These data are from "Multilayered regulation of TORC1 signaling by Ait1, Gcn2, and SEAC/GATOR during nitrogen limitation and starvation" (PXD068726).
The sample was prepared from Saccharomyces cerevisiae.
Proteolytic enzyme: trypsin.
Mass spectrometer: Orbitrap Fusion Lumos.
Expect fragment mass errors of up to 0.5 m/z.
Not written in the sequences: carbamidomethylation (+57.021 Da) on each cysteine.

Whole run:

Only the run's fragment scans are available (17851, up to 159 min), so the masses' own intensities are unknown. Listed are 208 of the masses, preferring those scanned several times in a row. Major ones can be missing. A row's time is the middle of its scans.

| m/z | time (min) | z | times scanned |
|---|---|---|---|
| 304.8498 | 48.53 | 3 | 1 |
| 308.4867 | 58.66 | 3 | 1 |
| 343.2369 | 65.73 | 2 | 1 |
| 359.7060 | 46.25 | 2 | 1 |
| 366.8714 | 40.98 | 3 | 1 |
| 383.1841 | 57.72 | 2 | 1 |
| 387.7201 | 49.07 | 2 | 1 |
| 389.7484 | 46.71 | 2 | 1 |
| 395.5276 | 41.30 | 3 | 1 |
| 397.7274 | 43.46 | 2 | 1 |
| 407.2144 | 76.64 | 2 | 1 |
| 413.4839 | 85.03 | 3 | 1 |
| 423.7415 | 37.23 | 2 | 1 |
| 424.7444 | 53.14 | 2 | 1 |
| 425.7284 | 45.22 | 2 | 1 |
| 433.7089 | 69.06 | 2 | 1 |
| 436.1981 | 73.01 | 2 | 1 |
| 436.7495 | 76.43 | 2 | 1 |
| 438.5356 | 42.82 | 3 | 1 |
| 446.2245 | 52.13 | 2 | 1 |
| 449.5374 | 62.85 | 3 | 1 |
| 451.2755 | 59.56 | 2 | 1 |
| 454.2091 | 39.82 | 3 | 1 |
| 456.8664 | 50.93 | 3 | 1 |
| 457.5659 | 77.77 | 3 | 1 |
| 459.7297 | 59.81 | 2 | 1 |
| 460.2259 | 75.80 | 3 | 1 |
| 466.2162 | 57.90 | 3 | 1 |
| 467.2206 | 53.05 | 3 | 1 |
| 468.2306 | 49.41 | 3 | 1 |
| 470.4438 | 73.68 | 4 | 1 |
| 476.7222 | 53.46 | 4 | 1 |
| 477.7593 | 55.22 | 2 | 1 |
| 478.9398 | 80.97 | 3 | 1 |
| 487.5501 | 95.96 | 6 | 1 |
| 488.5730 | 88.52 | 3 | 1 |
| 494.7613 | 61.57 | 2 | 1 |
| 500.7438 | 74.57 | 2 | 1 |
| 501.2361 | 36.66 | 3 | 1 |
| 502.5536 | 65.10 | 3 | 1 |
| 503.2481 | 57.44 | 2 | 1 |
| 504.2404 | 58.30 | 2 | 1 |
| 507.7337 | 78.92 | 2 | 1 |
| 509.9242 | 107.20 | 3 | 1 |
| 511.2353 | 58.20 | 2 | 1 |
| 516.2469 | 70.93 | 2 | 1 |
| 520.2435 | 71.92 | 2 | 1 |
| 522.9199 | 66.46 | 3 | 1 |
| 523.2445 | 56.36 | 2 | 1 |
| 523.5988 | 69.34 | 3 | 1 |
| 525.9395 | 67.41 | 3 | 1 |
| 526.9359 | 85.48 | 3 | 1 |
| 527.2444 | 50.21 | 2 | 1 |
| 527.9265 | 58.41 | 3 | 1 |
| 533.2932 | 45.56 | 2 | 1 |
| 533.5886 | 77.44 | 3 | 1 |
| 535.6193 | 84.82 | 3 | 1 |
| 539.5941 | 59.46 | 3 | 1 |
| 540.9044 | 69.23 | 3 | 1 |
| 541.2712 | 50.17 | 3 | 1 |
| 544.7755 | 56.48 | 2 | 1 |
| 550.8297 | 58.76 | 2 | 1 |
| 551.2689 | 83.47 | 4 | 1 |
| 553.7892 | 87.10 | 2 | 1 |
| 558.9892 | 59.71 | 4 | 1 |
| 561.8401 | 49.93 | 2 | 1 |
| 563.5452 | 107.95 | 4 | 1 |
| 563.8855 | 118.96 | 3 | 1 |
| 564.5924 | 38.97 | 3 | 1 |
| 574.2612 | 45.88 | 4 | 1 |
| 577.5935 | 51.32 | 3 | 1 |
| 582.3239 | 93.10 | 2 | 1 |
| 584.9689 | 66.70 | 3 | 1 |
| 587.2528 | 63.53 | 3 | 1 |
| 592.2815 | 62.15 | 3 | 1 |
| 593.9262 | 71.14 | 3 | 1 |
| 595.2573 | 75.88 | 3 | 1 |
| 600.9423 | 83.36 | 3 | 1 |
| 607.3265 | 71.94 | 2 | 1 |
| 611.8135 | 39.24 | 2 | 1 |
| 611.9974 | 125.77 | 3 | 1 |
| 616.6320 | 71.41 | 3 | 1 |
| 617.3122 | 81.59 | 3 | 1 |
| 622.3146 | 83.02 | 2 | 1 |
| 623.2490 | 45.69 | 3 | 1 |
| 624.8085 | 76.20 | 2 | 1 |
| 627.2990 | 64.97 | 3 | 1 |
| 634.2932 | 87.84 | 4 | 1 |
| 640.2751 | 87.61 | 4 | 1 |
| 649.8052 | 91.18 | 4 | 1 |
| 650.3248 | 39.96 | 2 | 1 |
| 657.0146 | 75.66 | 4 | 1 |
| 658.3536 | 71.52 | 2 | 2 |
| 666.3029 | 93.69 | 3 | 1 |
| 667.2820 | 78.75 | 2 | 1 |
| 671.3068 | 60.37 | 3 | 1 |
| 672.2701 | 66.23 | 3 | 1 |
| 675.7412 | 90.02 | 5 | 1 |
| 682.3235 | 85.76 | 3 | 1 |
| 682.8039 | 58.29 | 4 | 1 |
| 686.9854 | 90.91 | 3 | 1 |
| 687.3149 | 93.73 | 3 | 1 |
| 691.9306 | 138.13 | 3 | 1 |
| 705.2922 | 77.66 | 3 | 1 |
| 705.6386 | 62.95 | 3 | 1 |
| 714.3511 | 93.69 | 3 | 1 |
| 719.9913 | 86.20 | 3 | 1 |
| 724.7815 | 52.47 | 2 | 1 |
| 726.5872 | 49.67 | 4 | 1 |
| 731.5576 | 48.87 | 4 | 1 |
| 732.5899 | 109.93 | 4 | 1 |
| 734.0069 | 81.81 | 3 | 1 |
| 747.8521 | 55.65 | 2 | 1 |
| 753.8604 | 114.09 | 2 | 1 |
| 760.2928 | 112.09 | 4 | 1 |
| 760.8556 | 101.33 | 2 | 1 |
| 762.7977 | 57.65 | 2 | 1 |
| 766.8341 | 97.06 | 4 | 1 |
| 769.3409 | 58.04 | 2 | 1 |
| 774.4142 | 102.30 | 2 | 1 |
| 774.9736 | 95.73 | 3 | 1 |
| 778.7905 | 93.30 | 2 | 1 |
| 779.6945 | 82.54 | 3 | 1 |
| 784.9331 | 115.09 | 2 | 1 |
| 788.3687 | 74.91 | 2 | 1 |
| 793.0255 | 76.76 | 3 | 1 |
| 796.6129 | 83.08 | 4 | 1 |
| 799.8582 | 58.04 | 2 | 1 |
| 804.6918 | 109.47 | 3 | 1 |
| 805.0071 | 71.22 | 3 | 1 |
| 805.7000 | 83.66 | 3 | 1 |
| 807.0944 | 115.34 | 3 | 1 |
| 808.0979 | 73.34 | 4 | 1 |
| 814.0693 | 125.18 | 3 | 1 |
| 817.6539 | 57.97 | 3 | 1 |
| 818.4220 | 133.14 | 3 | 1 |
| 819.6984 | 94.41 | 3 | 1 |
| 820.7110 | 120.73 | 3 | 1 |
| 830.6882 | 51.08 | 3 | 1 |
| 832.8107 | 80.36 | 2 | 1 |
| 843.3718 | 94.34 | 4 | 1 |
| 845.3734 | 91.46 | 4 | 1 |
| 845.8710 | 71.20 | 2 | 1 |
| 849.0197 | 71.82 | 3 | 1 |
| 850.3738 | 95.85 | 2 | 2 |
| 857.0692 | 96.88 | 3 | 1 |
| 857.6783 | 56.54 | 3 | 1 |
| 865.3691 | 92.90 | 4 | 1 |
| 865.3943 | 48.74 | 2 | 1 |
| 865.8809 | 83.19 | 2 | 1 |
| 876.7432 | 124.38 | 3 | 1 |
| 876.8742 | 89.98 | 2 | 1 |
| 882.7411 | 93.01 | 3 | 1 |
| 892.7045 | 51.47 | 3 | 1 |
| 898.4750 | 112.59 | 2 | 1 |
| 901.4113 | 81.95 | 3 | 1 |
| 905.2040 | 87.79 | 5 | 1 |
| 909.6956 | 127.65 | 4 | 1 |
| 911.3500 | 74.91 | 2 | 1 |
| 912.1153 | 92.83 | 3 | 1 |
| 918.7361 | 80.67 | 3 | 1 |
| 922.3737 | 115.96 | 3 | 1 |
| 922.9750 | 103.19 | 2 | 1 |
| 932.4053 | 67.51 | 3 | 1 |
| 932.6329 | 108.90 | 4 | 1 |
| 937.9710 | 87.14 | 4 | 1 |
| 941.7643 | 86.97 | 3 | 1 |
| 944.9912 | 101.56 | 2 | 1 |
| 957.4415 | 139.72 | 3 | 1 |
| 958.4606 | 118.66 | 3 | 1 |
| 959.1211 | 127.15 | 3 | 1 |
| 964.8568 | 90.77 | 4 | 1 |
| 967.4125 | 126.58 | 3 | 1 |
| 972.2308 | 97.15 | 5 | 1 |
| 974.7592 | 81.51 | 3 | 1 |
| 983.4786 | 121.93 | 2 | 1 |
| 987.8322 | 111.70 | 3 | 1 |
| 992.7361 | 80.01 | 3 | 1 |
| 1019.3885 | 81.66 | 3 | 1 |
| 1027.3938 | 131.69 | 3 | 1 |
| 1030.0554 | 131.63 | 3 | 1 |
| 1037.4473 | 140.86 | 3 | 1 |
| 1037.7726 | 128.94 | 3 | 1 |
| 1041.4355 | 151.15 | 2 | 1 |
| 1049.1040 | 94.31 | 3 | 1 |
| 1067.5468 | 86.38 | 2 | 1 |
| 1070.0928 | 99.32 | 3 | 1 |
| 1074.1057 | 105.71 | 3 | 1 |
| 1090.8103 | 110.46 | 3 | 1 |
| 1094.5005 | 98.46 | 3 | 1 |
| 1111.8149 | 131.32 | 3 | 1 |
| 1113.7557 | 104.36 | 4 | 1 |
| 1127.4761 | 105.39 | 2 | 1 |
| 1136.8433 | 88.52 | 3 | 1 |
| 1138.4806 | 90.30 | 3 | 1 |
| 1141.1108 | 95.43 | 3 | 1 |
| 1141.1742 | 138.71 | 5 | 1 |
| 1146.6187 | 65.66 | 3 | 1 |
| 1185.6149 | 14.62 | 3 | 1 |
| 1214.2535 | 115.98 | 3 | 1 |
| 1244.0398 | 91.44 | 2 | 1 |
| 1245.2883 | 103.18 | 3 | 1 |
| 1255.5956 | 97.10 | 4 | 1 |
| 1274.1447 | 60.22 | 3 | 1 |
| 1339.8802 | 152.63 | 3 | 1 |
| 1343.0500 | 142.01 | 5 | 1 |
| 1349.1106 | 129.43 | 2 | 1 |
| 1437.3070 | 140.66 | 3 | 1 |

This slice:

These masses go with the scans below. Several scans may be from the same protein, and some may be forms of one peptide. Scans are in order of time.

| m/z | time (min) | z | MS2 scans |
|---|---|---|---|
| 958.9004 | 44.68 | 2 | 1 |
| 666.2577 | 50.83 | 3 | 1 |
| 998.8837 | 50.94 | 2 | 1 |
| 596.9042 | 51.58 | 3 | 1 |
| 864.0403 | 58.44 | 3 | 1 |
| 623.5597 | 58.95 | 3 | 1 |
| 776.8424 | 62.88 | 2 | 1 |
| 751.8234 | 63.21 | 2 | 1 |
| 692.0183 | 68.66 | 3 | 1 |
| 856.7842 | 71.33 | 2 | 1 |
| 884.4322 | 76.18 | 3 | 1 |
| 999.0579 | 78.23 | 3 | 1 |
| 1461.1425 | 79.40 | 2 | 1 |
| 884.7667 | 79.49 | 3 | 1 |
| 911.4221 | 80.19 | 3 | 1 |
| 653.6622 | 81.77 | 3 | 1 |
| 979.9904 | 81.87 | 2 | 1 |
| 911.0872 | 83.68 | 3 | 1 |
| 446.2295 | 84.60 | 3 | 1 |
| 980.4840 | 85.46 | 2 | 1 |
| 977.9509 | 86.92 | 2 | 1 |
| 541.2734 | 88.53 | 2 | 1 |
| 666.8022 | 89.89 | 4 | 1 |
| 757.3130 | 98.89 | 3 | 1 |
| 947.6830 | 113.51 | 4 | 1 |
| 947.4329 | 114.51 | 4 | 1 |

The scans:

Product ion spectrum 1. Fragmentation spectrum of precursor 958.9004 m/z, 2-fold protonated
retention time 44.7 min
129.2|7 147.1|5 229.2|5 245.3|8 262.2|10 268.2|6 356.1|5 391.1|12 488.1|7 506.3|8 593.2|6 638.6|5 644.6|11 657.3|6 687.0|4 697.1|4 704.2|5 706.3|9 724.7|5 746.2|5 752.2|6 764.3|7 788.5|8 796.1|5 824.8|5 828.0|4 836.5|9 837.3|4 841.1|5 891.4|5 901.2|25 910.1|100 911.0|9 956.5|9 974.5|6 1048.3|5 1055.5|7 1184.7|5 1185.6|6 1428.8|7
Call: KRAAS(ph)EESDVEEDEDK
Estimated probability: 50%
Competing matches: KRAASEES(ph)DVEEDEDK [50%]
These differ only in where the modification sits.
Source protein: Ribosome biogenesis protein ERB1 (ERB1, Q04660)
Fragment matches, assuming the first: 129.2 (y1-H2O); 147.1 (y1); 245.3 (y2-NH3); 262.2 (y2); 268.2 (b2-NH3); 391.1 (y3); 506.3 (y4); 657.3 (b12-H3PO4++); 706.3 (b6-NH3); 764.3 (y6); 910.1 (prec-H3PO4++); 956.5 (b9-H3PO4); 1048.3 (y9-NH3); 1055.5 (b10-H3PO4); 1184.7 (b11-H3PO4); 1428.8 (b13-H3PO4)

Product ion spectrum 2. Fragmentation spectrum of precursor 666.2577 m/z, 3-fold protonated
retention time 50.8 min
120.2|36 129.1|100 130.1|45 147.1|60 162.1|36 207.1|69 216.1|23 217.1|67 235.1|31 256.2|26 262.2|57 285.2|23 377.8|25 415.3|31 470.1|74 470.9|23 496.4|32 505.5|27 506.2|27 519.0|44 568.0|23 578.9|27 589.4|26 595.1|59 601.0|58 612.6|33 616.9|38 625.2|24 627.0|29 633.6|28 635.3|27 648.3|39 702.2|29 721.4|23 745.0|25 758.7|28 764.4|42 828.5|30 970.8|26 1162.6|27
Call: KRAAS(ph)EES(ph)DVEEDEDK
Estimated probability: 99%
Source protein: Ribosome biogenesis protein ERB1 (ERB1, Q04660)
Fragment matches: 129.1 (y1-H2O); 147.1 (y1); 262.2 (y2); 285.2 (b2); 377.8 (b7-H3PO4++); 496.4 (b5-H3PO4); 506.2 (y4); 519.0 (b9-H3PO4++); 568.0 (b9++); 625.2 (b6-H3PO4); 633.6 (prec-H3PO4+++); 635.3 (y5); 702.2 (y11++); 764.4 (y6)

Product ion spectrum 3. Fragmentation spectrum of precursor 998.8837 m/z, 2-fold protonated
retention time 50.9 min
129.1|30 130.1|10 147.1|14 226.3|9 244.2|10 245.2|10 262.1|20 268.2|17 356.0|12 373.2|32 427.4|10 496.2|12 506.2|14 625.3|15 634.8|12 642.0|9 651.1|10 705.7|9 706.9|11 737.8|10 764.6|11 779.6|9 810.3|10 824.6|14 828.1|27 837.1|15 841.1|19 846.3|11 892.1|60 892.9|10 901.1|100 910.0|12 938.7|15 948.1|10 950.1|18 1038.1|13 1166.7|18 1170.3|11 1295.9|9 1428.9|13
The same neutral mass as scan 2, in a different charge state and at about the same time. The peaks in common include that scan's y1, y2 and y4.
Call: KRAAS(ph)EES(ph)DVEEDEDK
Estimated probability: 99%
Source protein: Ribosome biogenesis protein ERB1 (ERB1, Q04660)
Fragment matches: 129.1 (y1-H2O); 147.1 (y1); 244.2 (y2-H2O); 262.1 (y2); 268.2 (b2-NH3); 356.0 (b3); 373.2 (y3-H2O); 427.4 (b4); 496.2 (b5-H3PO4); 506.2 (y4); 625.3 (b6-H3PO4); 846.3 (y7-NH3); 950.1 (prec-H3PO4++)

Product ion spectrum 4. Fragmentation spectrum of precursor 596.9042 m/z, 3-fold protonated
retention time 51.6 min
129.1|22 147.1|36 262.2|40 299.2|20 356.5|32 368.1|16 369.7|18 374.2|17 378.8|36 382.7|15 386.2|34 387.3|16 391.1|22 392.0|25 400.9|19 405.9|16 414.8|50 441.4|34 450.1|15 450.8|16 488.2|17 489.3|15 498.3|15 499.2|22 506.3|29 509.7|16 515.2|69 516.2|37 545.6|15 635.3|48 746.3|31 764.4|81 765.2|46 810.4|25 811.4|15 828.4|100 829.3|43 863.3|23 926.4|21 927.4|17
Compared with scan 2, this peptide measures about 208.06 Da lighter. Recurring here: scan 2's y1, y2, y4 and y5.
Call: RAASEES(ph)DVEEDEDK
Estimated probability: 95%
Source protein: Ribosome biogenesis protein ERB1 (ERB1, Q04660)
Fragment matches: 129.1 (a1 or y1-H2O); 147.1 (y1); 262.2 (y2); 299.2 (b3); 382.7 (y6++); 386.2 (b4); 391.1 (y3); 414.8 (b8-H3PO4++); 488.2 (y4-H2O); 498.3 (b5-NH3); 506.3 (y4); 515.2 (b5); 635.3 (y5); 764.4 (y6 or b13++); 863.3 (y7); 926.4 (b8)

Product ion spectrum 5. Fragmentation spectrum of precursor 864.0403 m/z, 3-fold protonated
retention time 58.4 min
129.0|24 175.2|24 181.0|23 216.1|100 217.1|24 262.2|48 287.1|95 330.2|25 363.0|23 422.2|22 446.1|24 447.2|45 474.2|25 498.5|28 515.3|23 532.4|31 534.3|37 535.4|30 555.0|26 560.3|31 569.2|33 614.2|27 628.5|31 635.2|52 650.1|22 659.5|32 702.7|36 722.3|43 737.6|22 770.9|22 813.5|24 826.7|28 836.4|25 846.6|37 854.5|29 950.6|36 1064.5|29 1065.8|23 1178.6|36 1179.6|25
Call: SQAYGATMSNESNANNNNSTSNASR
Estimated probability: 99%
Source protein: Manganese resistance protein MNR2 (MNR2, P35724)
Fragment matches: 175.2 (y1); 216.1 (b2); 262.2 (y2); 287.1 (b3); 422.2 (a4); 447.2 (y4); 534.3 (y5); 560.3 (b6-H2O); 614.2 (b12++); 635.2 (y6); 722.3 (y7); 836.4 (y8); 950.6 (y9); 1064.5 (y10); 1178.6 (y11); 1179.6 (y11 isotope)

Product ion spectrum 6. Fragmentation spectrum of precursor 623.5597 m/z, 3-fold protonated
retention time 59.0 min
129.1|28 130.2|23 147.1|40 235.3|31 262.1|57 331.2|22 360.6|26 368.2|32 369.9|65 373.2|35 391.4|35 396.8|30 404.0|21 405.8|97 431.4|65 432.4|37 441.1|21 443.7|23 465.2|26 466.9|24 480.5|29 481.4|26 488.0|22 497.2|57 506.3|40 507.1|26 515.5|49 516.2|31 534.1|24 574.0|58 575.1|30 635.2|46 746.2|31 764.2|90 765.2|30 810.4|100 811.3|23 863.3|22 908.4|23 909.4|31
Relative to scan 4, the neutral mass is about 79.97 Da heavier. The peaks in common include scan 4's y1, y2, y4, y5 and y7.
Call: RAAS(ph)EES(ph)DVEEDEDK
Estimated probability: 99%
Source protein: Ribosome biogenesis protein ERB1 (ERB1, Q04660)
Fragment matches: 129.1 (a1 or y1-H2O); 147.1 (y1); 262.1 (y2); 368.2 (b4-H3PO4); 497.2 (b5-H3PO4); 506.3 (y4); 635.2 (y5); 764.2 (y6); 765.2 (y6 isotope); 863.3 (y7); 908.4 (b8-H3PO4)

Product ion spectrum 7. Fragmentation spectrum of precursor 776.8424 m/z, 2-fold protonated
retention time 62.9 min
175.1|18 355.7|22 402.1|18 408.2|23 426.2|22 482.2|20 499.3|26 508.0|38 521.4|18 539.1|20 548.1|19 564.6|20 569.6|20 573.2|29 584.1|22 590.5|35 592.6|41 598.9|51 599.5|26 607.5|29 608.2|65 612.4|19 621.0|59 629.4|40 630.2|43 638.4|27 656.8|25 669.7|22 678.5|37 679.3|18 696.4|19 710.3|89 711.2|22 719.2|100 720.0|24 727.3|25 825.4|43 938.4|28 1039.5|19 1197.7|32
Call: QESATLDHESIS(ph)R
Estimated probability: 50%
Competing matches: QESATLDHES(ph)ISR [45%]
These differ only in where the modification sits.
Source protein: Manganese resistance protein MNR2 (MNR2, P35724)
Fragment matches, assuming the first: 175.1 (y1); 355.7 (y6-H3PO4++); 499.3 (b5-H2O); 569.6 (y9++); 573.2 (y5-H3PO4); 599.5 (y11-H3PO4++); 612.4 (b6-H2O); 630.2 (b6); 710.3 (y6-H3PO4); 711.2 (y6-H3PO4 isotope); 727.3 (b7-H2O); 825.4 (y7-H3PO4); 938.4 (y8-H3PO4); 1039.5 (y9-H3PO4); 1197.7 (y11-H3PO4)

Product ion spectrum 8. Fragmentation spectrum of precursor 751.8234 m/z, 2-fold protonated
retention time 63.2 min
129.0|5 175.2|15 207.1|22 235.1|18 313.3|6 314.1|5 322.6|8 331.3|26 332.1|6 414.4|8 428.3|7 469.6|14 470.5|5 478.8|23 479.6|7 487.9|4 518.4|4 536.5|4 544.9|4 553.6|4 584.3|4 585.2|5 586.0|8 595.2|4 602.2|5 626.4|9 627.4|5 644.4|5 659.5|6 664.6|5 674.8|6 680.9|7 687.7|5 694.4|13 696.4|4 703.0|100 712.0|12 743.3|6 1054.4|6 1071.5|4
Call: SFVDENS(ph)PTDRR
Estimated probability: 99%
Source protein: Manganese resistance protein MNR2 (MNR2, P35724)
Fragment matches: 175.2 (y1); 207.1 (a2); 235.1 (b2); 313.3 (y2-H2O); 331.3 (y2); 414.4 (y7-H3PO4++); 428.3 (y3-H2O); 478.8 (y8-H3PO4++); 536.5 (y9-H3PO4++); 586.0 (y10-H3PO4++); 626.4 (y5-H2O); 644.4 (y5); 659.5 (y11-H3PO4++); 703.0 (prec-H3PO4++); 1054.4 (y8); 1071.5 (y9-H3PO4)

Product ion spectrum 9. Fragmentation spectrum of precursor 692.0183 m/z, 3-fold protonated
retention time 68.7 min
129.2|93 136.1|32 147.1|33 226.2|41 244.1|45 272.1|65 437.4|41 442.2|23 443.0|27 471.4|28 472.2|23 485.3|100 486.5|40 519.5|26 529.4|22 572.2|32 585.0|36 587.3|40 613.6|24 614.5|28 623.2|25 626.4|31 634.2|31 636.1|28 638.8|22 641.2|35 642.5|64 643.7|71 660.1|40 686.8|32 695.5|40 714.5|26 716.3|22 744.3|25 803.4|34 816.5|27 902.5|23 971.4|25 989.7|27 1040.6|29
Call: KQGSSVFS(ph)PSSSTTKPQIK
Estimated probability: 60%
Competing matches: KQGSSVFSPS(ph)SSTTKPQIK [25%]; KQGSSVFSPSS(ph)STTKPQIK [10%]
These differ only in where the modification sits.
Source protein: Serine/threonine-protein kinase PKH3 (PKH3, Q03306)
Fragment matches, assuming the first: 129.2 (b2++ or y1-H2O); 147.1 (y1); 485.3 (y4); 486.5 (y4 isotope); 587.3 (b6 or y11++); 613.6 (y5); 695.5 (y13-H3PO4++); 714.5 (y6); 716.3 (b7-H2O); 744.3 (y13++); 803.4 (b8-H3PO4); 902.5 (y8); 989.7 (y9)

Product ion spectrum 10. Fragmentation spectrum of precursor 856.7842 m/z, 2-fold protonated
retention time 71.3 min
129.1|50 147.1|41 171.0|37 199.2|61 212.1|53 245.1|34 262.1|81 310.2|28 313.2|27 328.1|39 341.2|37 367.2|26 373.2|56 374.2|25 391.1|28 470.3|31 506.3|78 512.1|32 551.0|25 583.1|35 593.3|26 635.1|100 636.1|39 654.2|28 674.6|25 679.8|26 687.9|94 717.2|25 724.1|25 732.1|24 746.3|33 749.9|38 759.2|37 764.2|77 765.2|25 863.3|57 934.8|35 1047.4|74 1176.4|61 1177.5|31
Relative to scan 4, this peptide measures about 76.14 Da lighter. Shared peaks include that scan's y1, y2, y3, y4, y5 and y7. Shifted by that mass: that scan's b4 to 310.2 (b3 here).
Call: AAS(ph)EES(ph)DVEEDEDK
Estimated probability: 99%
Source protein: Ribosome biogenesis protein ERB1 (ERB1, Q04660)
Fragment matches: 129.1 (y1-H2O); 147.1 (y1); 212.1 (b3-H3PO4); 262.1 (y2); 310.2 (b3); 341.2 (b4-H3PO4); 391.1 (y3); 470.3 (b5-H3PO4); 506.3 (y4); 635.1 (y5); 636.1 (y5 isotope); 717.2 (b6-H2O); 764.2 (y6); 765.2 (y6 isotope); 863.3 (y7); 1047.4 (y9-H3PO4); 1176.4 (y10-H3PO4); 1177.5 (y10-H3PO4 isotope)

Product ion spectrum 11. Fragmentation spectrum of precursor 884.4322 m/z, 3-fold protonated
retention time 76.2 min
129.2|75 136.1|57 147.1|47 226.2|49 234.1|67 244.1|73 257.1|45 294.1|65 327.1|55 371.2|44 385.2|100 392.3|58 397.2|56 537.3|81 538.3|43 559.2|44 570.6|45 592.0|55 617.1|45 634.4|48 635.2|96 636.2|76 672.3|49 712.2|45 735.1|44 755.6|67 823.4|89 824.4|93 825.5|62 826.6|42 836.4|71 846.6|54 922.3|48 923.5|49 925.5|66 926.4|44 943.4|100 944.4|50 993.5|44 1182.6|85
Call: KQQPTGDSTPSGTATNSAVSTPLT(ph)PK
Estimated probability: 90%
Source protein: CCR4-Not complex 3'-5'-exoribonuclease subunit Ccr4 (CCR4, P31384)
Fragment matches: 129.2 (b2++); 147.1 (y1); 226.2 (y2-H2O); 244.1 (y2); 257.1 (b2); 327.1 (y3-H3PO4); 385.2 (b3); 537.3 (y5-H3PO4); 635.2 (y5); 823.4 (y7); 922.3 (y8); 943.4 (b9); 944.4 (b9 isotope); 993.5 (y9)

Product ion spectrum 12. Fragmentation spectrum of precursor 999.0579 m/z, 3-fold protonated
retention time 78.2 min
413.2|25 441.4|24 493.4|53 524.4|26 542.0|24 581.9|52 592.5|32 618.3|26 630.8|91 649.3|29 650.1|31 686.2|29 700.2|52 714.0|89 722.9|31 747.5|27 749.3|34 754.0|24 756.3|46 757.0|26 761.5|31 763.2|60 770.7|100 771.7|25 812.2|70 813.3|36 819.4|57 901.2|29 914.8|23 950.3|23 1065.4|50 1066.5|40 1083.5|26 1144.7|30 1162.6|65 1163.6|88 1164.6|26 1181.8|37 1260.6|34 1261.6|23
Call: no confident match

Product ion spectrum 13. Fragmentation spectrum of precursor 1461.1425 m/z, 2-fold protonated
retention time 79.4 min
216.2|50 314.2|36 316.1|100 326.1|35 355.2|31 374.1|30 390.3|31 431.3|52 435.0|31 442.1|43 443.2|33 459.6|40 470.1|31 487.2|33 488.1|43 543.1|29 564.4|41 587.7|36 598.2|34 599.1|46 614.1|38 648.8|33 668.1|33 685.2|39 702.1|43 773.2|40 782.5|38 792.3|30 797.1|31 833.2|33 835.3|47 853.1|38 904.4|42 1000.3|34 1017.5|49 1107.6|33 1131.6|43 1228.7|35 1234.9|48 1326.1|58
Call: SQDQENPAFLPGTNNNSNSNNNSSNEK
Estimated probability: 90%
Source protein: Signal recognition particle subunit SEC65 (SEC65, P29478)
Fragment matches: 216.2 (b2); 314.2 (b3-NH3); 390.3 (y3); 564.4 (y5); 702.1 (b6); 782.5 (b7-NH3); 792.3 (y7); 1017.5 (b9); 1107.6 (y10)

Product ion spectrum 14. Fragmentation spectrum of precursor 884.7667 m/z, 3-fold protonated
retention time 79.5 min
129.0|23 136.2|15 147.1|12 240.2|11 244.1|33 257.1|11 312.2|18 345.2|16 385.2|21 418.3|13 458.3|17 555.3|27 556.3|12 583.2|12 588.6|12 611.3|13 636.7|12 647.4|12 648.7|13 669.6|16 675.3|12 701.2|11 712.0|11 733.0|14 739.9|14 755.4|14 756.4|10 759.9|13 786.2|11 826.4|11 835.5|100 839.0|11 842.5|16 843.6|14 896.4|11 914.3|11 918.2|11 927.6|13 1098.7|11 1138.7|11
Call: KQQPTGDSTPSGTATNSAVST(ph)PLTPK isolated at M+1
Estimated probability: 25%
Competing matches: KQQPTGDST(ph)PSGTATNSAVSTPLTPK isolated at M+1 [20%]; KQQPTGDSTPSGTATNSAVS(ph)TPLTPK isolated at M+1 [15%]; KQQPTGDS(ph)TPSGTATNSAVSTPLTPK isolated at M+1 [10%]; something else [30%]
These differ only in where the modification sits.
Source protein: CCR4-Not complex 3'-5'-exoribonuclease subunit Ccr4 (CCR4, P31384), if the peptide is right
Fragment matches, assuming the first: 129.0 (b2++ or y1-H2O); 147.1 (y1); 240.2 (b2-NH3); 244.1 (y2); 257.1 (b2); 345.2 (y3); 385.2 (b3); 458.3 (y4); 555.3 (y5); 556.3 (y5 isotope); 583.2 (b5); 755.4 (b7); 786.2 (b16++); 842.5 (b8); 896.4 (y18-H2O++)

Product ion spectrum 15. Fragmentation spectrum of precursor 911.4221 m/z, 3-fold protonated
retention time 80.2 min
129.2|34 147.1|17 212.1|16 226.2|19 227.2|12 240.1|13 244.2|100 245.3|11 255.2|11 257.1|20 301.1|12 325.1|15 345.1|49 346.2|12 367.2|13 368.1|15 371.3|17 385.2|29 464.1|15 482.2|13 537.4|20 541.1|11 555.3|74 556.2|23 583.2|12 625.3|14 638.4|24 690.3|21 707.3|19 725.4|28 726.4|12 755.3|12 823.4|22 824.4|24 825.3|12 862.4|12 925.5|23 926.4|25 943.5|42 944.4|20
Call: KQQPTGDSTPSGTATNS(ph)AVST(ph)PLTPK isolated at M+1
Estimated probability: 25%
Competing matches: KQQPTGDSTPS(ph)GTATNSAVST(ph)PLTPK isolated at M+1 [20%]; KQQPTGDSTPSGTAT(ph)NSAVST(ph)PLTPK isolated at M+1 [15%]; KQQPTGDSTPSGT(ph)ATNSAVST(ph)PLTPK isolated at M+1 [15%]; something else [25%]
These differ only in where the modification sits.
Source protein: CCR4-Not complex 3'-5'-exoribonuclease subunit Ccr4 (CCR4, P31384), if the peptide is right
Fragment matches, assuming the first: 129.2 (b2++ or y1-H2O); 147.1 (y1); 226.2 (y2-H2O); 240.1 (b2-NH3); 244.2 (y2); 257.1 (b2); 345.1 (y3); 367.2 (b3-H2O); 368.1 (b3-NH3); 385.2 (b3); 482.2 (b4); 555.3 (y5); 556.2 (y5 isotope); 583.2 (b5); 638.4 (y6-H3PO4); 725.4 (y7-H3PO4); 726.4 (y7-H3PO4 isotope); 755.3 (b7); 823.4 (y7); 824.4 (b8-H2O or y8-H3PO4); 925.5 (b9-H2O); 926.4 (b9-NH3); 943.5 (b9); 944.4 (b9 isotope)

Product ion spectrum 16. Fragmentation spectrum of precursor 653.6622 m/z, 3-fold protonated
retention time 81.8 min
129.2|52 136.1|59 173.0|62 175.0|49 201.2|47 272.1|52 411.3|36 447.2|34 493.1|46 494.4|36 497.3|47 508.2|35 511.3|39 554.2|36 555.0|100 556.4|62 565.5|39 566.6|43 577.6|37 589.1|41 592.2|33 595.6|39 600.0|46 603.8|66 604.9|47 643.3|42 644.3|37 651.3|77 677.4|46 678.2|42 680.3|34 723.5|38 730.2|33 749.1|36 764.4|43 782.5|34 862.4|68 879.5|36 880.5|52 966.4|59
Call: RALS(ph)TASLISSNGQTSASK
Estimated probability: 60%
Competing matches: RALST(ph)ASLISSNGQTSASK [20%]; RALSTAS(ph)LISSNGQTSASK [10%]
These differ only in where the modification sits.
Source protein: Protein ROD1 (ROD1, Q02805)
Fragment matches, assuming the first: 129.2 (a1); 493.1 (y5); 497.3 (b9++); 508.2 (b4); 511.3 (b5-H3PO4); 680.3 (b6); 879.5 (y9); 880.5 (b8); 966.4 (y10)

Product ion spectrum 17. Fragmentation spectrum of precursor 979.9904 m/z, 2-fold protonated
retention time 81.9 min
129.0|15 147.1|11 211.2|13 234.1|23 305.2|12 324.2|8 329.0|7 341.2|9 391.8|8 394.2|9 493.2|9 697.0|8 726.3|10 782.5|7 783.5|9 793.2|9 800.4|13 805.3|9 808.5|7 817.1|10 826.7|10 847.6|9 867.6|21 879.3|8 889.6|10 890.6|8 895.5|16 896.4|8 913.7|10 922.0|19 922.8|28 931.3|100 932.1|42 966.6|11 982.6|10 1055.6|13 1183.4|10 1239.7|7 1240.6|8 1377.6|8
Call: RALSTASLIS(ph)SNGQTSASK
Estimated probability: 70%
Competing matches: RALSTASLISS(ph)NGQTSASK [15%]; RALS(ph)TASLISSNGQTSASK [5%]
These differ only in where the modification sits.
Source protein: Protein ROD1 (ROD1, Q02805)
Fragment matches, assuming the first: 129.0 (a1 or y1-H2O); 147.1 (y1); 211.2 (b2-NH3); 234.1 (y2); 305.2 (y3); 324.2 (b3-NH3); 341.2 (b3); 493.2 (y5); 782.5 (b8-H2O); 783.5 (b8-NH3); 800.4 (b8); 879.3 (y9); 895.5 (b9-H2O); 896.4 (b9-H2O isotope); 913.7 (b9); 931.3 (prec-H3PO4++); 982.6 (b10-H3PO4); 1240.6 (b13-H3PO4)

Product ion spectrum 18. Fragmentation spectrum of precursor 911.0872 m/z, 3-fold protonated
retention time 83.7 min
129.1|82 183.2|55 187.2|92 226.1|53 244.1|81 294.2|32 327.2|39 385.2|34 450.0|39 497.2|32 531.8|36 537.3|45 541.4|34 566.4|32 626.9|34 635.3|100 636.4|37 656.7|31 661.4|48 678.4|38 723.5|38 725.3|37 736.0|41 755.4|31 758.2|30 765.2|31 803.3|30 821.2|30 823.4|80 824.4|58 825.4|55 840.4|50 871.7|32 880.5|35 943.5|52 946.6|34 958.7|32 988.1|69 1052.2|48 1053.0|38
Call: KQQPTGDSTPSGTATNS(ph)AVSTPLT(ph)PK
Estimated probability: 30%
Competing matches: KQQPTGDSTPSGTAT(ph)NSAVSTPLT(ph)PK [20%]; KQQPTGDSTPS(ph)GTATNSAVSTPLT(ph)PK [20%]; KQQPTGDSTPSGT(ph)ATNSAVSTPLT(ph)PK [15%]
These differ only in where the modification sits.
Source protein: CCR4-Not complex 3'-5'-exoribonuclease subunit Ccr4 (CCR4, P31384)
Fragment matches, assuming the first: 129.1 (y1-H2O or b2++); 226.1 (y2-H2O); 244.1 (y2); 327.2 (y3-H3PO4); 385.2 (b3); 537.3 (y5-H3PO4); 635.3 (y5); 636.4 (y5 isotope); 755.4 (b7); 803.3 (y15++); 821.2 (b17-H3PO4++); 823.4 (y7); 943.5 (b9)

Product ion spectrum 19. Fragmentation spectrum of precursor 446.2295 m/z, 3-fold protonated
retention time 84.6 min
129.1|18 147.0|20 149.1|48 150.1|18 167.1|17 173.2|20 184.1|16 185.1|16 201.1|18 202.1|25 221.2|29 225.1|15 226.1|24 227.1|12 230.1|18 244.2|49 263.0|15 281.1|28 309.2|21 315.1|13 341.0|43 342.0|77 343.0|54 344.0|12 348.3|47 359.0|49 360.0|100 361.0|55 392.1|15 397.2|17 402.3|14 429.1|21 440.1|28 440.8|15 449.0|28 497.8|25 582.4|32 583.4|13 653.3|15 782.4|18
Call: NDINSILRS(ph)PK
Estimated probability: 90%
Competing matches: NDINS(ph)ILRSPK [5%]
These differ only in where the modification sits.
Source protein: Nuclear rim protein 1 (NUR1, Q12066)
Fragment matches, assuming the first: 129.1 (y1-H2O); 147.0 (y1); 202.1 (a2); 226.1 (y2-H2O); 230.1 (b2); 244.2 (y2); 315.1 (a3); 341.0 (y5++); 348.3 (y6-H3PO4++); 397.2 (y6++); 429.1 (a4); 440.8 (y7++); 497.8 (y8++); 782.4 (y7-H3PO4)

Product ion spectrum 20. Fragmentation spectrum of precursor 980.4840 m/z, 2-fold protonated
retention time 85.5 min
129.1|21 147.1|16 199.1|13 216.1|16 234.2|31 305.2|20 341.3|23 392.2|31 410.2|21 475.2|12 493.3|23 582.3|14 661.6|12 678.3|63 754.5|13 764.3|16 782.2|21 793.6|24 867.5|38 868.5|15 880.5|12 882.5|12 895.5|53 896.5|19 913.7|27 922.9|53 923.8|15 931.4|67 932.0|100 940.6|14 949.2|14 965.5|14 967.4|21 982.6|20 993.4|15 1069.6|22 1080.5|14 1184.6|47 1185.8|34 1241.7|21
Call: RALS(ph)TASLISSN(deam)GQTSASK
Estimated probability: 90%
Source protein: Protein ROD1 (ROD1, Q02805)
Fragment matches: 129.1 (a1 or y1-H2O); 147.1 (y1); 216.1 (y2-H2O); 234.2 (y2); 305.2 (y3); 341.3 (b3); 392.2 (y4); 410.2 (b4-H3PO4); 475.2 (y5-H2O or y10-H2O++); 493.3 (y5); 582.3 (b6-H3PO4); 678.3 (y7); 880.5 (b8 or y9); 895.5 (b9-H3PO4); 896.5 (b9-H3PO4 isotope); 931.4 (prec-H3PO4++); 965.5 (a9); 967.4 (y10); 982.6 (b10-H3PO4); 993.4 (b9); 1069.6 (b11-H3PO4); 1080.5 (y11 or b10); 1184.6 (b12-H3PO4); 1185.8 (b12-H3PO4 isotope); 1241.7 (b13-H3PO4)

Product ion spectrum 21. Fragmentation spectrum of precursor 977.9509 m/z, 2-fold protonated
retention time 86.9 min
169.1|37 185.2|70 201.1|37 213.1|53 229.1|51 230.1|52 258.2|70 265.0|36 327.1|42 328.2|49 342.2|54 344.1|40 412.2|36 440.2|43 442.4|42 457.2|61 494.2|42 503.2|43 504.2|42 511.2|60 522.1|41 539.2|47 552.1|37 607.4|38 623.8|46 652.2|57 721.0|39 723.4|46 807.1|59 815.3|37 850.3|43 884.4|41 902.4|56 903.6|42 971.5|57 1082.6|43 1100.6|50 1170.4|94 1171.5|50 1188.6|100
Call: VLDNNLAQSSS(ph)NENLEK
Estimated probability: 50%
Competing matches: VLDNNLAQSS(ph)SNENLEK [25%]; VLDNNLAQS(ph)SSNENLEK [15%]
These differ only in where the modification sits.
Source protein: Nuclear rim protein 1 (NUR1, Q12066)
Fragment matches, assuming the first: 185.2 (a2); 213.1 (b2); 328.2 (b3); 442.4 (b4); 503.2 (y4); 539.2 (b5-NH3); 723.4 (b7-NH3); 815.3 (y7-H3PO4); 902.4 (y8-H3PO4); 1188.6 (y11-H3PO4)

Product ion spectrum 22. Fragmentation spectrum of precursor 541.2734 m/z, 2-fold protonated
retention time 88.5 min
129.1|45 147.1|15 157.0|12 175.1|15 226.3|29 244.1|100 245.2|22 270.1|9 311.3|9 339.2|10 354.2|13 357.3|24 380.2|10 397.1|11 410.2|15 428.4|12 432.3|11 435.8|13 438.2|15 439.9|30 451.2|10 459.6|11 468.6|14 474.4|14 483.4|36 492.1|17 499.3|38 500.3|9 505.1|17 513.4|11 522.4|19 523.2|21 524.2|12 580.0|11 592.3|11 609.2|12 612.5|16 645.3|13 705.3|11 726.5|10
Call: SS(ph)TNLAALPK
Estimated probability: 35%
Competing matches: S(ph)STNLAALPK [35%]; SST(ph)NLAALPK [30%]
These differ only in where the modification sits.
Source protein: Protein ROD1 (ROD1, Q02805)
Fragment matches, assuming the first: 129.1 (y1-H2O); 147.1 (y1); 157.0 (b2-H3PO4); 244.1 (y2); 357.3 (y3); 410.2 (y4-H2O); 428.4 (y4); 499.3 (y5); 500.3 (y5 isotope); 612.5 (y6); 726.5 (y7)

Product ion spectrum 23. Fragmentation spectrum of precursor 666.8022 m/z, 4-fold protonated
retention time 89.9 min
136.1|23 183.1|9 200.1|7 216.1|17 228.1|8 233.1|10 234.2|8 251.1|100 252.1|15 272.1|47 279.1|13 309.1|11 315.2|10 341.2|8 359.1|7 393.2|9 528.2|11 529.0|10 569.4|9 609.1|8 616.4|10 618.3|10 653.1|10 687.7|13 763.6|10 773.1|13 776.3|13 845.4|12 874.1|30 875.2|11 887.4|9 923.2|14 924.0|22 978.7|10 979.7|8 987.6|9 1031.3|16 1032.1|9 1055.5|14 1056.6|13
Call: DYGGISQVSDHQSHPIGFHYS(ph)PR
Estimated probability: 99%
Source protein: Nuclear rim protein 1 (NUR1, Q12066)
Fragment matches: 136.1 (imm. Y); 251.1 (a2); 272.1 (y2); 279.1 (b2); 341.2 (y3-H3PO4); 393.2 (b4); 687.7 (b13++); 773.1 (y13-H3PO4++); 845.4 (y7-H3PO4); 874.1 (y15-H3PO4++); 923.2 (y15++); 987.6 (y17-H3PO4++); 1031.3 (y18-H3PO4++); 1055.5 (y9-H3PO4)

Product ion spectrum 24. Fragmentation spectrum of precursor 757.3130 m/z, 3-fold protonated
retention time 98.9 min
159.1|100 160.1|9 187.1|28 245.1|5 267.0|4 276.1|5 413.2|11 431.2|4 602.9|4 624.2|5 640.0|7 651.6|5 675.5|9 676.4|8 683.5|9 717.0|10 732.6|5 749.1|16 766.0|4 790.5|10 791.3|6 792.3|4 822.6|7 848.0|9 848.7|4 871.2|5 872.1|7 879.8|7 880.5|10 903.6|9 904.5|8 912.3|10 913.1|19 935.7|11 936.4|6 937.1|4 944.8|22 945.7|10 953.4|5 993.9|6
Call: no reliable match

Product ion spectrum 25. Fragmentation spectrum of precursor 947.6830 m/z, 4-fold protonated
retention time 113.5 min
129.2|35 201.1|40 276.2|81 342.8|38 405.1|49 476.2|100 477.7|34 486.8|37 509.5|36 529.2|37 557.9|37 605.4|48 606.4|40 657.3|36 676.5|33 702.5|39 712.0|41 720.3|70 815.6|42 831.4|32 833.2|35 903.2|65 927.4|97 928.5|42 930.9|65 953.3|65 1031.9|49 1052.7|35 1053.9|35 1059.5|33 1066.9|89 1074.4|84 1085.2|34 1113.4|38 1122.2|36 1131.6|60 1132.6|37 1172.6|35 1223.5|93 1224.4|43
Call: LNVETHTSSDIDNDILHVGAPTDLGGNS(ph)NDEAETR isolated at M+1
Estimated probability: 70%
Competing matches: LN(deam)VETHTSSDIDNDILHVGAPTDLGGNS(ph)NDEAETR [10%]; something else [20%]
Deamidation and a 13C precursor both add about 1 Da.
Source protein: Protein SRL2 (SRL2, Q12020), if the peptide is right
Fragment matches, assuming the first: 276.2 (y2); 405.1 (y3); 476.2 (y4); 605.4 (y5); 720.3 (y6); 953.3 (b17++); 1031.9 (y29+++); 1066.9 (y20++ or b20++); 1074.4 (y10-H3PO4); 1223.5 (b23++)

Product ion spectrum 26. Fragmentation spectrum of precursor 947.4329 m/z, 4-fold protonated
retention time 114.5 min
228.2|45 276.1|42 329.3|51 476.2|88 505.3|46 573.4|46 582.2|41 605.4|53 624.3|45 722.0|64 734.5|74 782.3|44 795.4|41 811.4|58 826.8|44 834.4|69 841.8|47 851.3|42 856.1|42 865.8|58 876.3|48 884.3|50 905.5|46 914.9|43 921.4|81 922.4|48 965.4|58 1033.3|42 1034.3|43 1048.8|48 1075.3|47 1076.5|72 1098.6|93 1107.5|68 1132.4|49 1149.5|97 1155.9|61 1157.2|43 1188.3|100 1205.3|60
Call: LNVETHTSS(ph)DIDNDILHVGAPTDLGGNSNDEAETR
Estimated probability: 40%
Competing matches: LNVETHTS(ph)SDIDNDILHVGAPTDLGGNSNDEAETR [25%]; LNVET(ph)HTSSDIDNDILHVGAPTDLGGNSNDEAETR [10%]; LNVETHT(ph)SSDIDNDILHVGAPTDLGGNSNDEAETR [10%]; something else [15%]
These differ only in where the modification sits.
Source protein: Protein SRL2 (SRL2, Q12020)
Fragment matches, assuming the first: 228.2 (b2); 276.1 (y2); 476.2 (y4); 605.4 (y5); 795.4 (b7); 811.4 (b14++); 834.4 (y7); 921.4 (y8); 922.4 (y8 isotope); 1149.5 (y11)

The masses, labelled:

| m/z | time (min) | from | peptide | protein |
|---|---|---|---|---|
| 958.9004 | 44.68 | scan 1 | KRAAS(ph)EESDVEEDEDK (site uncertain) | ERB1 |
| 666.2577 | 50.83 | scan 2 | KRAAS(ph)EES(ph)DVEEDEDK | ERB1 |
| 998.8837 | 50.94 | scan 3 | KRAAS(ph)EES(ph)DVEEDEDK | ERB1 |
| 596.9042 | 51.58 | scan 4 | RAASEES(ph)DVEEDEDK | ERB1 |
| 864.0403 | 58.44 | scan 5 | SQAYGATMSNESNANNNNSTSNASR | MNR2 |
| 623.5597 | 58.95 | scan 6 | RAAS(ph)EES(ph)DVEEDEDK | ERB1 |
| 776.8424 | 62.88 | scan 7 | QESATLDHESIS(ph)R (site uncertain) | MNR2 |
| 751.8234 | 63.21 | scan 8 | SFVDENS(ph)PTDRR | MNR2 |
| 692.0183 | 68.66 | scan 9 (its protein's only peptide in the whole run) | KQGSSVFS(ph)PSSSTTKPQIK (site uncertain) | PKH3 (rests on one peptide) |
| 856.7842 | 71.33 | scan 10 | AAS(ph)EES(ph)DVEEDEDK | ERB1 |
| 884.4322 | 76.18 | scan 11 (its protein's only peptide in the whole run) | KQQPTGDSTPSGTATNSAVSTPLT(ph)PK | CCR4 (rests on one peptide) |
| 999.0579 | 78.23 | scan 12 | unassigned | - |
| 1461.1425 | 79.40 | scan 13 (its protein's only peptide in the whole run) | SQDQENPAFLPGTNNNSNSNNNSSNEK | SEC65 (rests on one peptide) |
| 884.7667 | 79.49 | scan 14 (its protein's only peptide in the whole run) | KQQPTGDSTPSGTATNSAVST(ph)PLTPK isolated at M+1 (only a guess) | CCR4, if the peptide is right (rests on one peptide) |
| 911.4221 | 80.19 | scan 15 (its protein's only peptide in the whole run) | KQQPTGDSTPSGTATNS(ph)AVST(ph)PLTPK isolated at M+1 (only a guess) | CCR4, if the peptide is right (rests on one peptide) |
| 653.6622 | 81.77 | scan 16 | RALS(ph)TASLISSNGQTSASK (site uncertain) | ROD1 |
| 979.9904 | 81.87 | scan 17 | RALSTASLIS(ph)SNGQTSASK (site uncertain) | ROD1 |
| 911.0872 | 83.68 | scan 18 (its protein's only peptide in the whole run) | KQQPTGDSTPSGTATNS(ph)AVSTPLT(ph)PK (site uncertain) | CCR4 (rests on one peptide) |
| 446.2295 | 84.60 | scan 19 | NDINSILRS(ph)PK (site uncertain) | NUR1 |
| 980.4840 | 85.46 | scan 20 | RALS(ph)TASLISSN(deam)GQTSASK | ROD1 |
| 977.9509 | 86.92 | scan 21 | VLDNNLAQSSS(ph)NENLEK (site uncertain) | NUR1 |
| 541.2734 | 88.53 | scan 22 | SS(ph)TNLAALPK (site uncertain) | ROD1 |
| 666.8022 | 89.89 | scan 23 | DYGGISQVSDHQSHPIGFHYS(ph)PR | NUR1 |
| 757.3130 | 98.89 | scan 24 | unassigned | - |
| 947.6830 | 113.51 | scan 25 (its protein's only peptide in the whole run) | LNVETHTSSDIDNDILHVGAPTDLGGNS(ph)NDEAETR isolated at M+1 (uncertain) | SRL2, if the peptide is right (rests on one peptide) |
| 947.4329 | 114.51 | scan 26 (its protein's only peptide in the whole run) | LNVETHTSS(ph)DIDNDILHVGAPTDLGGNSNDEAETR (site uncertain) | SRL2 (rests on one peptide) |

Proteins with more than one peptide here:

- Scans 1, 2, 3, 4, 6 and 10: 3 peptides of Ribosome biogenesis protein ERB1 (ERB1, Q04660). These scans cover residues 16-31 of its 807 residues.
- Scans 5, 7 and 8: 3 peptides of Manganese resistance protein MNR2 (MNR2, P35724). These scans cover residues 169-180, 567-579 and 582-606 of its 969 residues.
- Scans 16, 17, 20 and 22: 2 peptides of Protein ROD1 (ROD1, Q02805). These scans cover residues 123-132 and 135-153 of its 837 residues.
- Scans 19, 21 and 23: 3 peptides of Nuclear rim protein 1 (NUR1, Q12066). These scans cover residues 376-398, 407-423 and 466-476 of its 484 residues.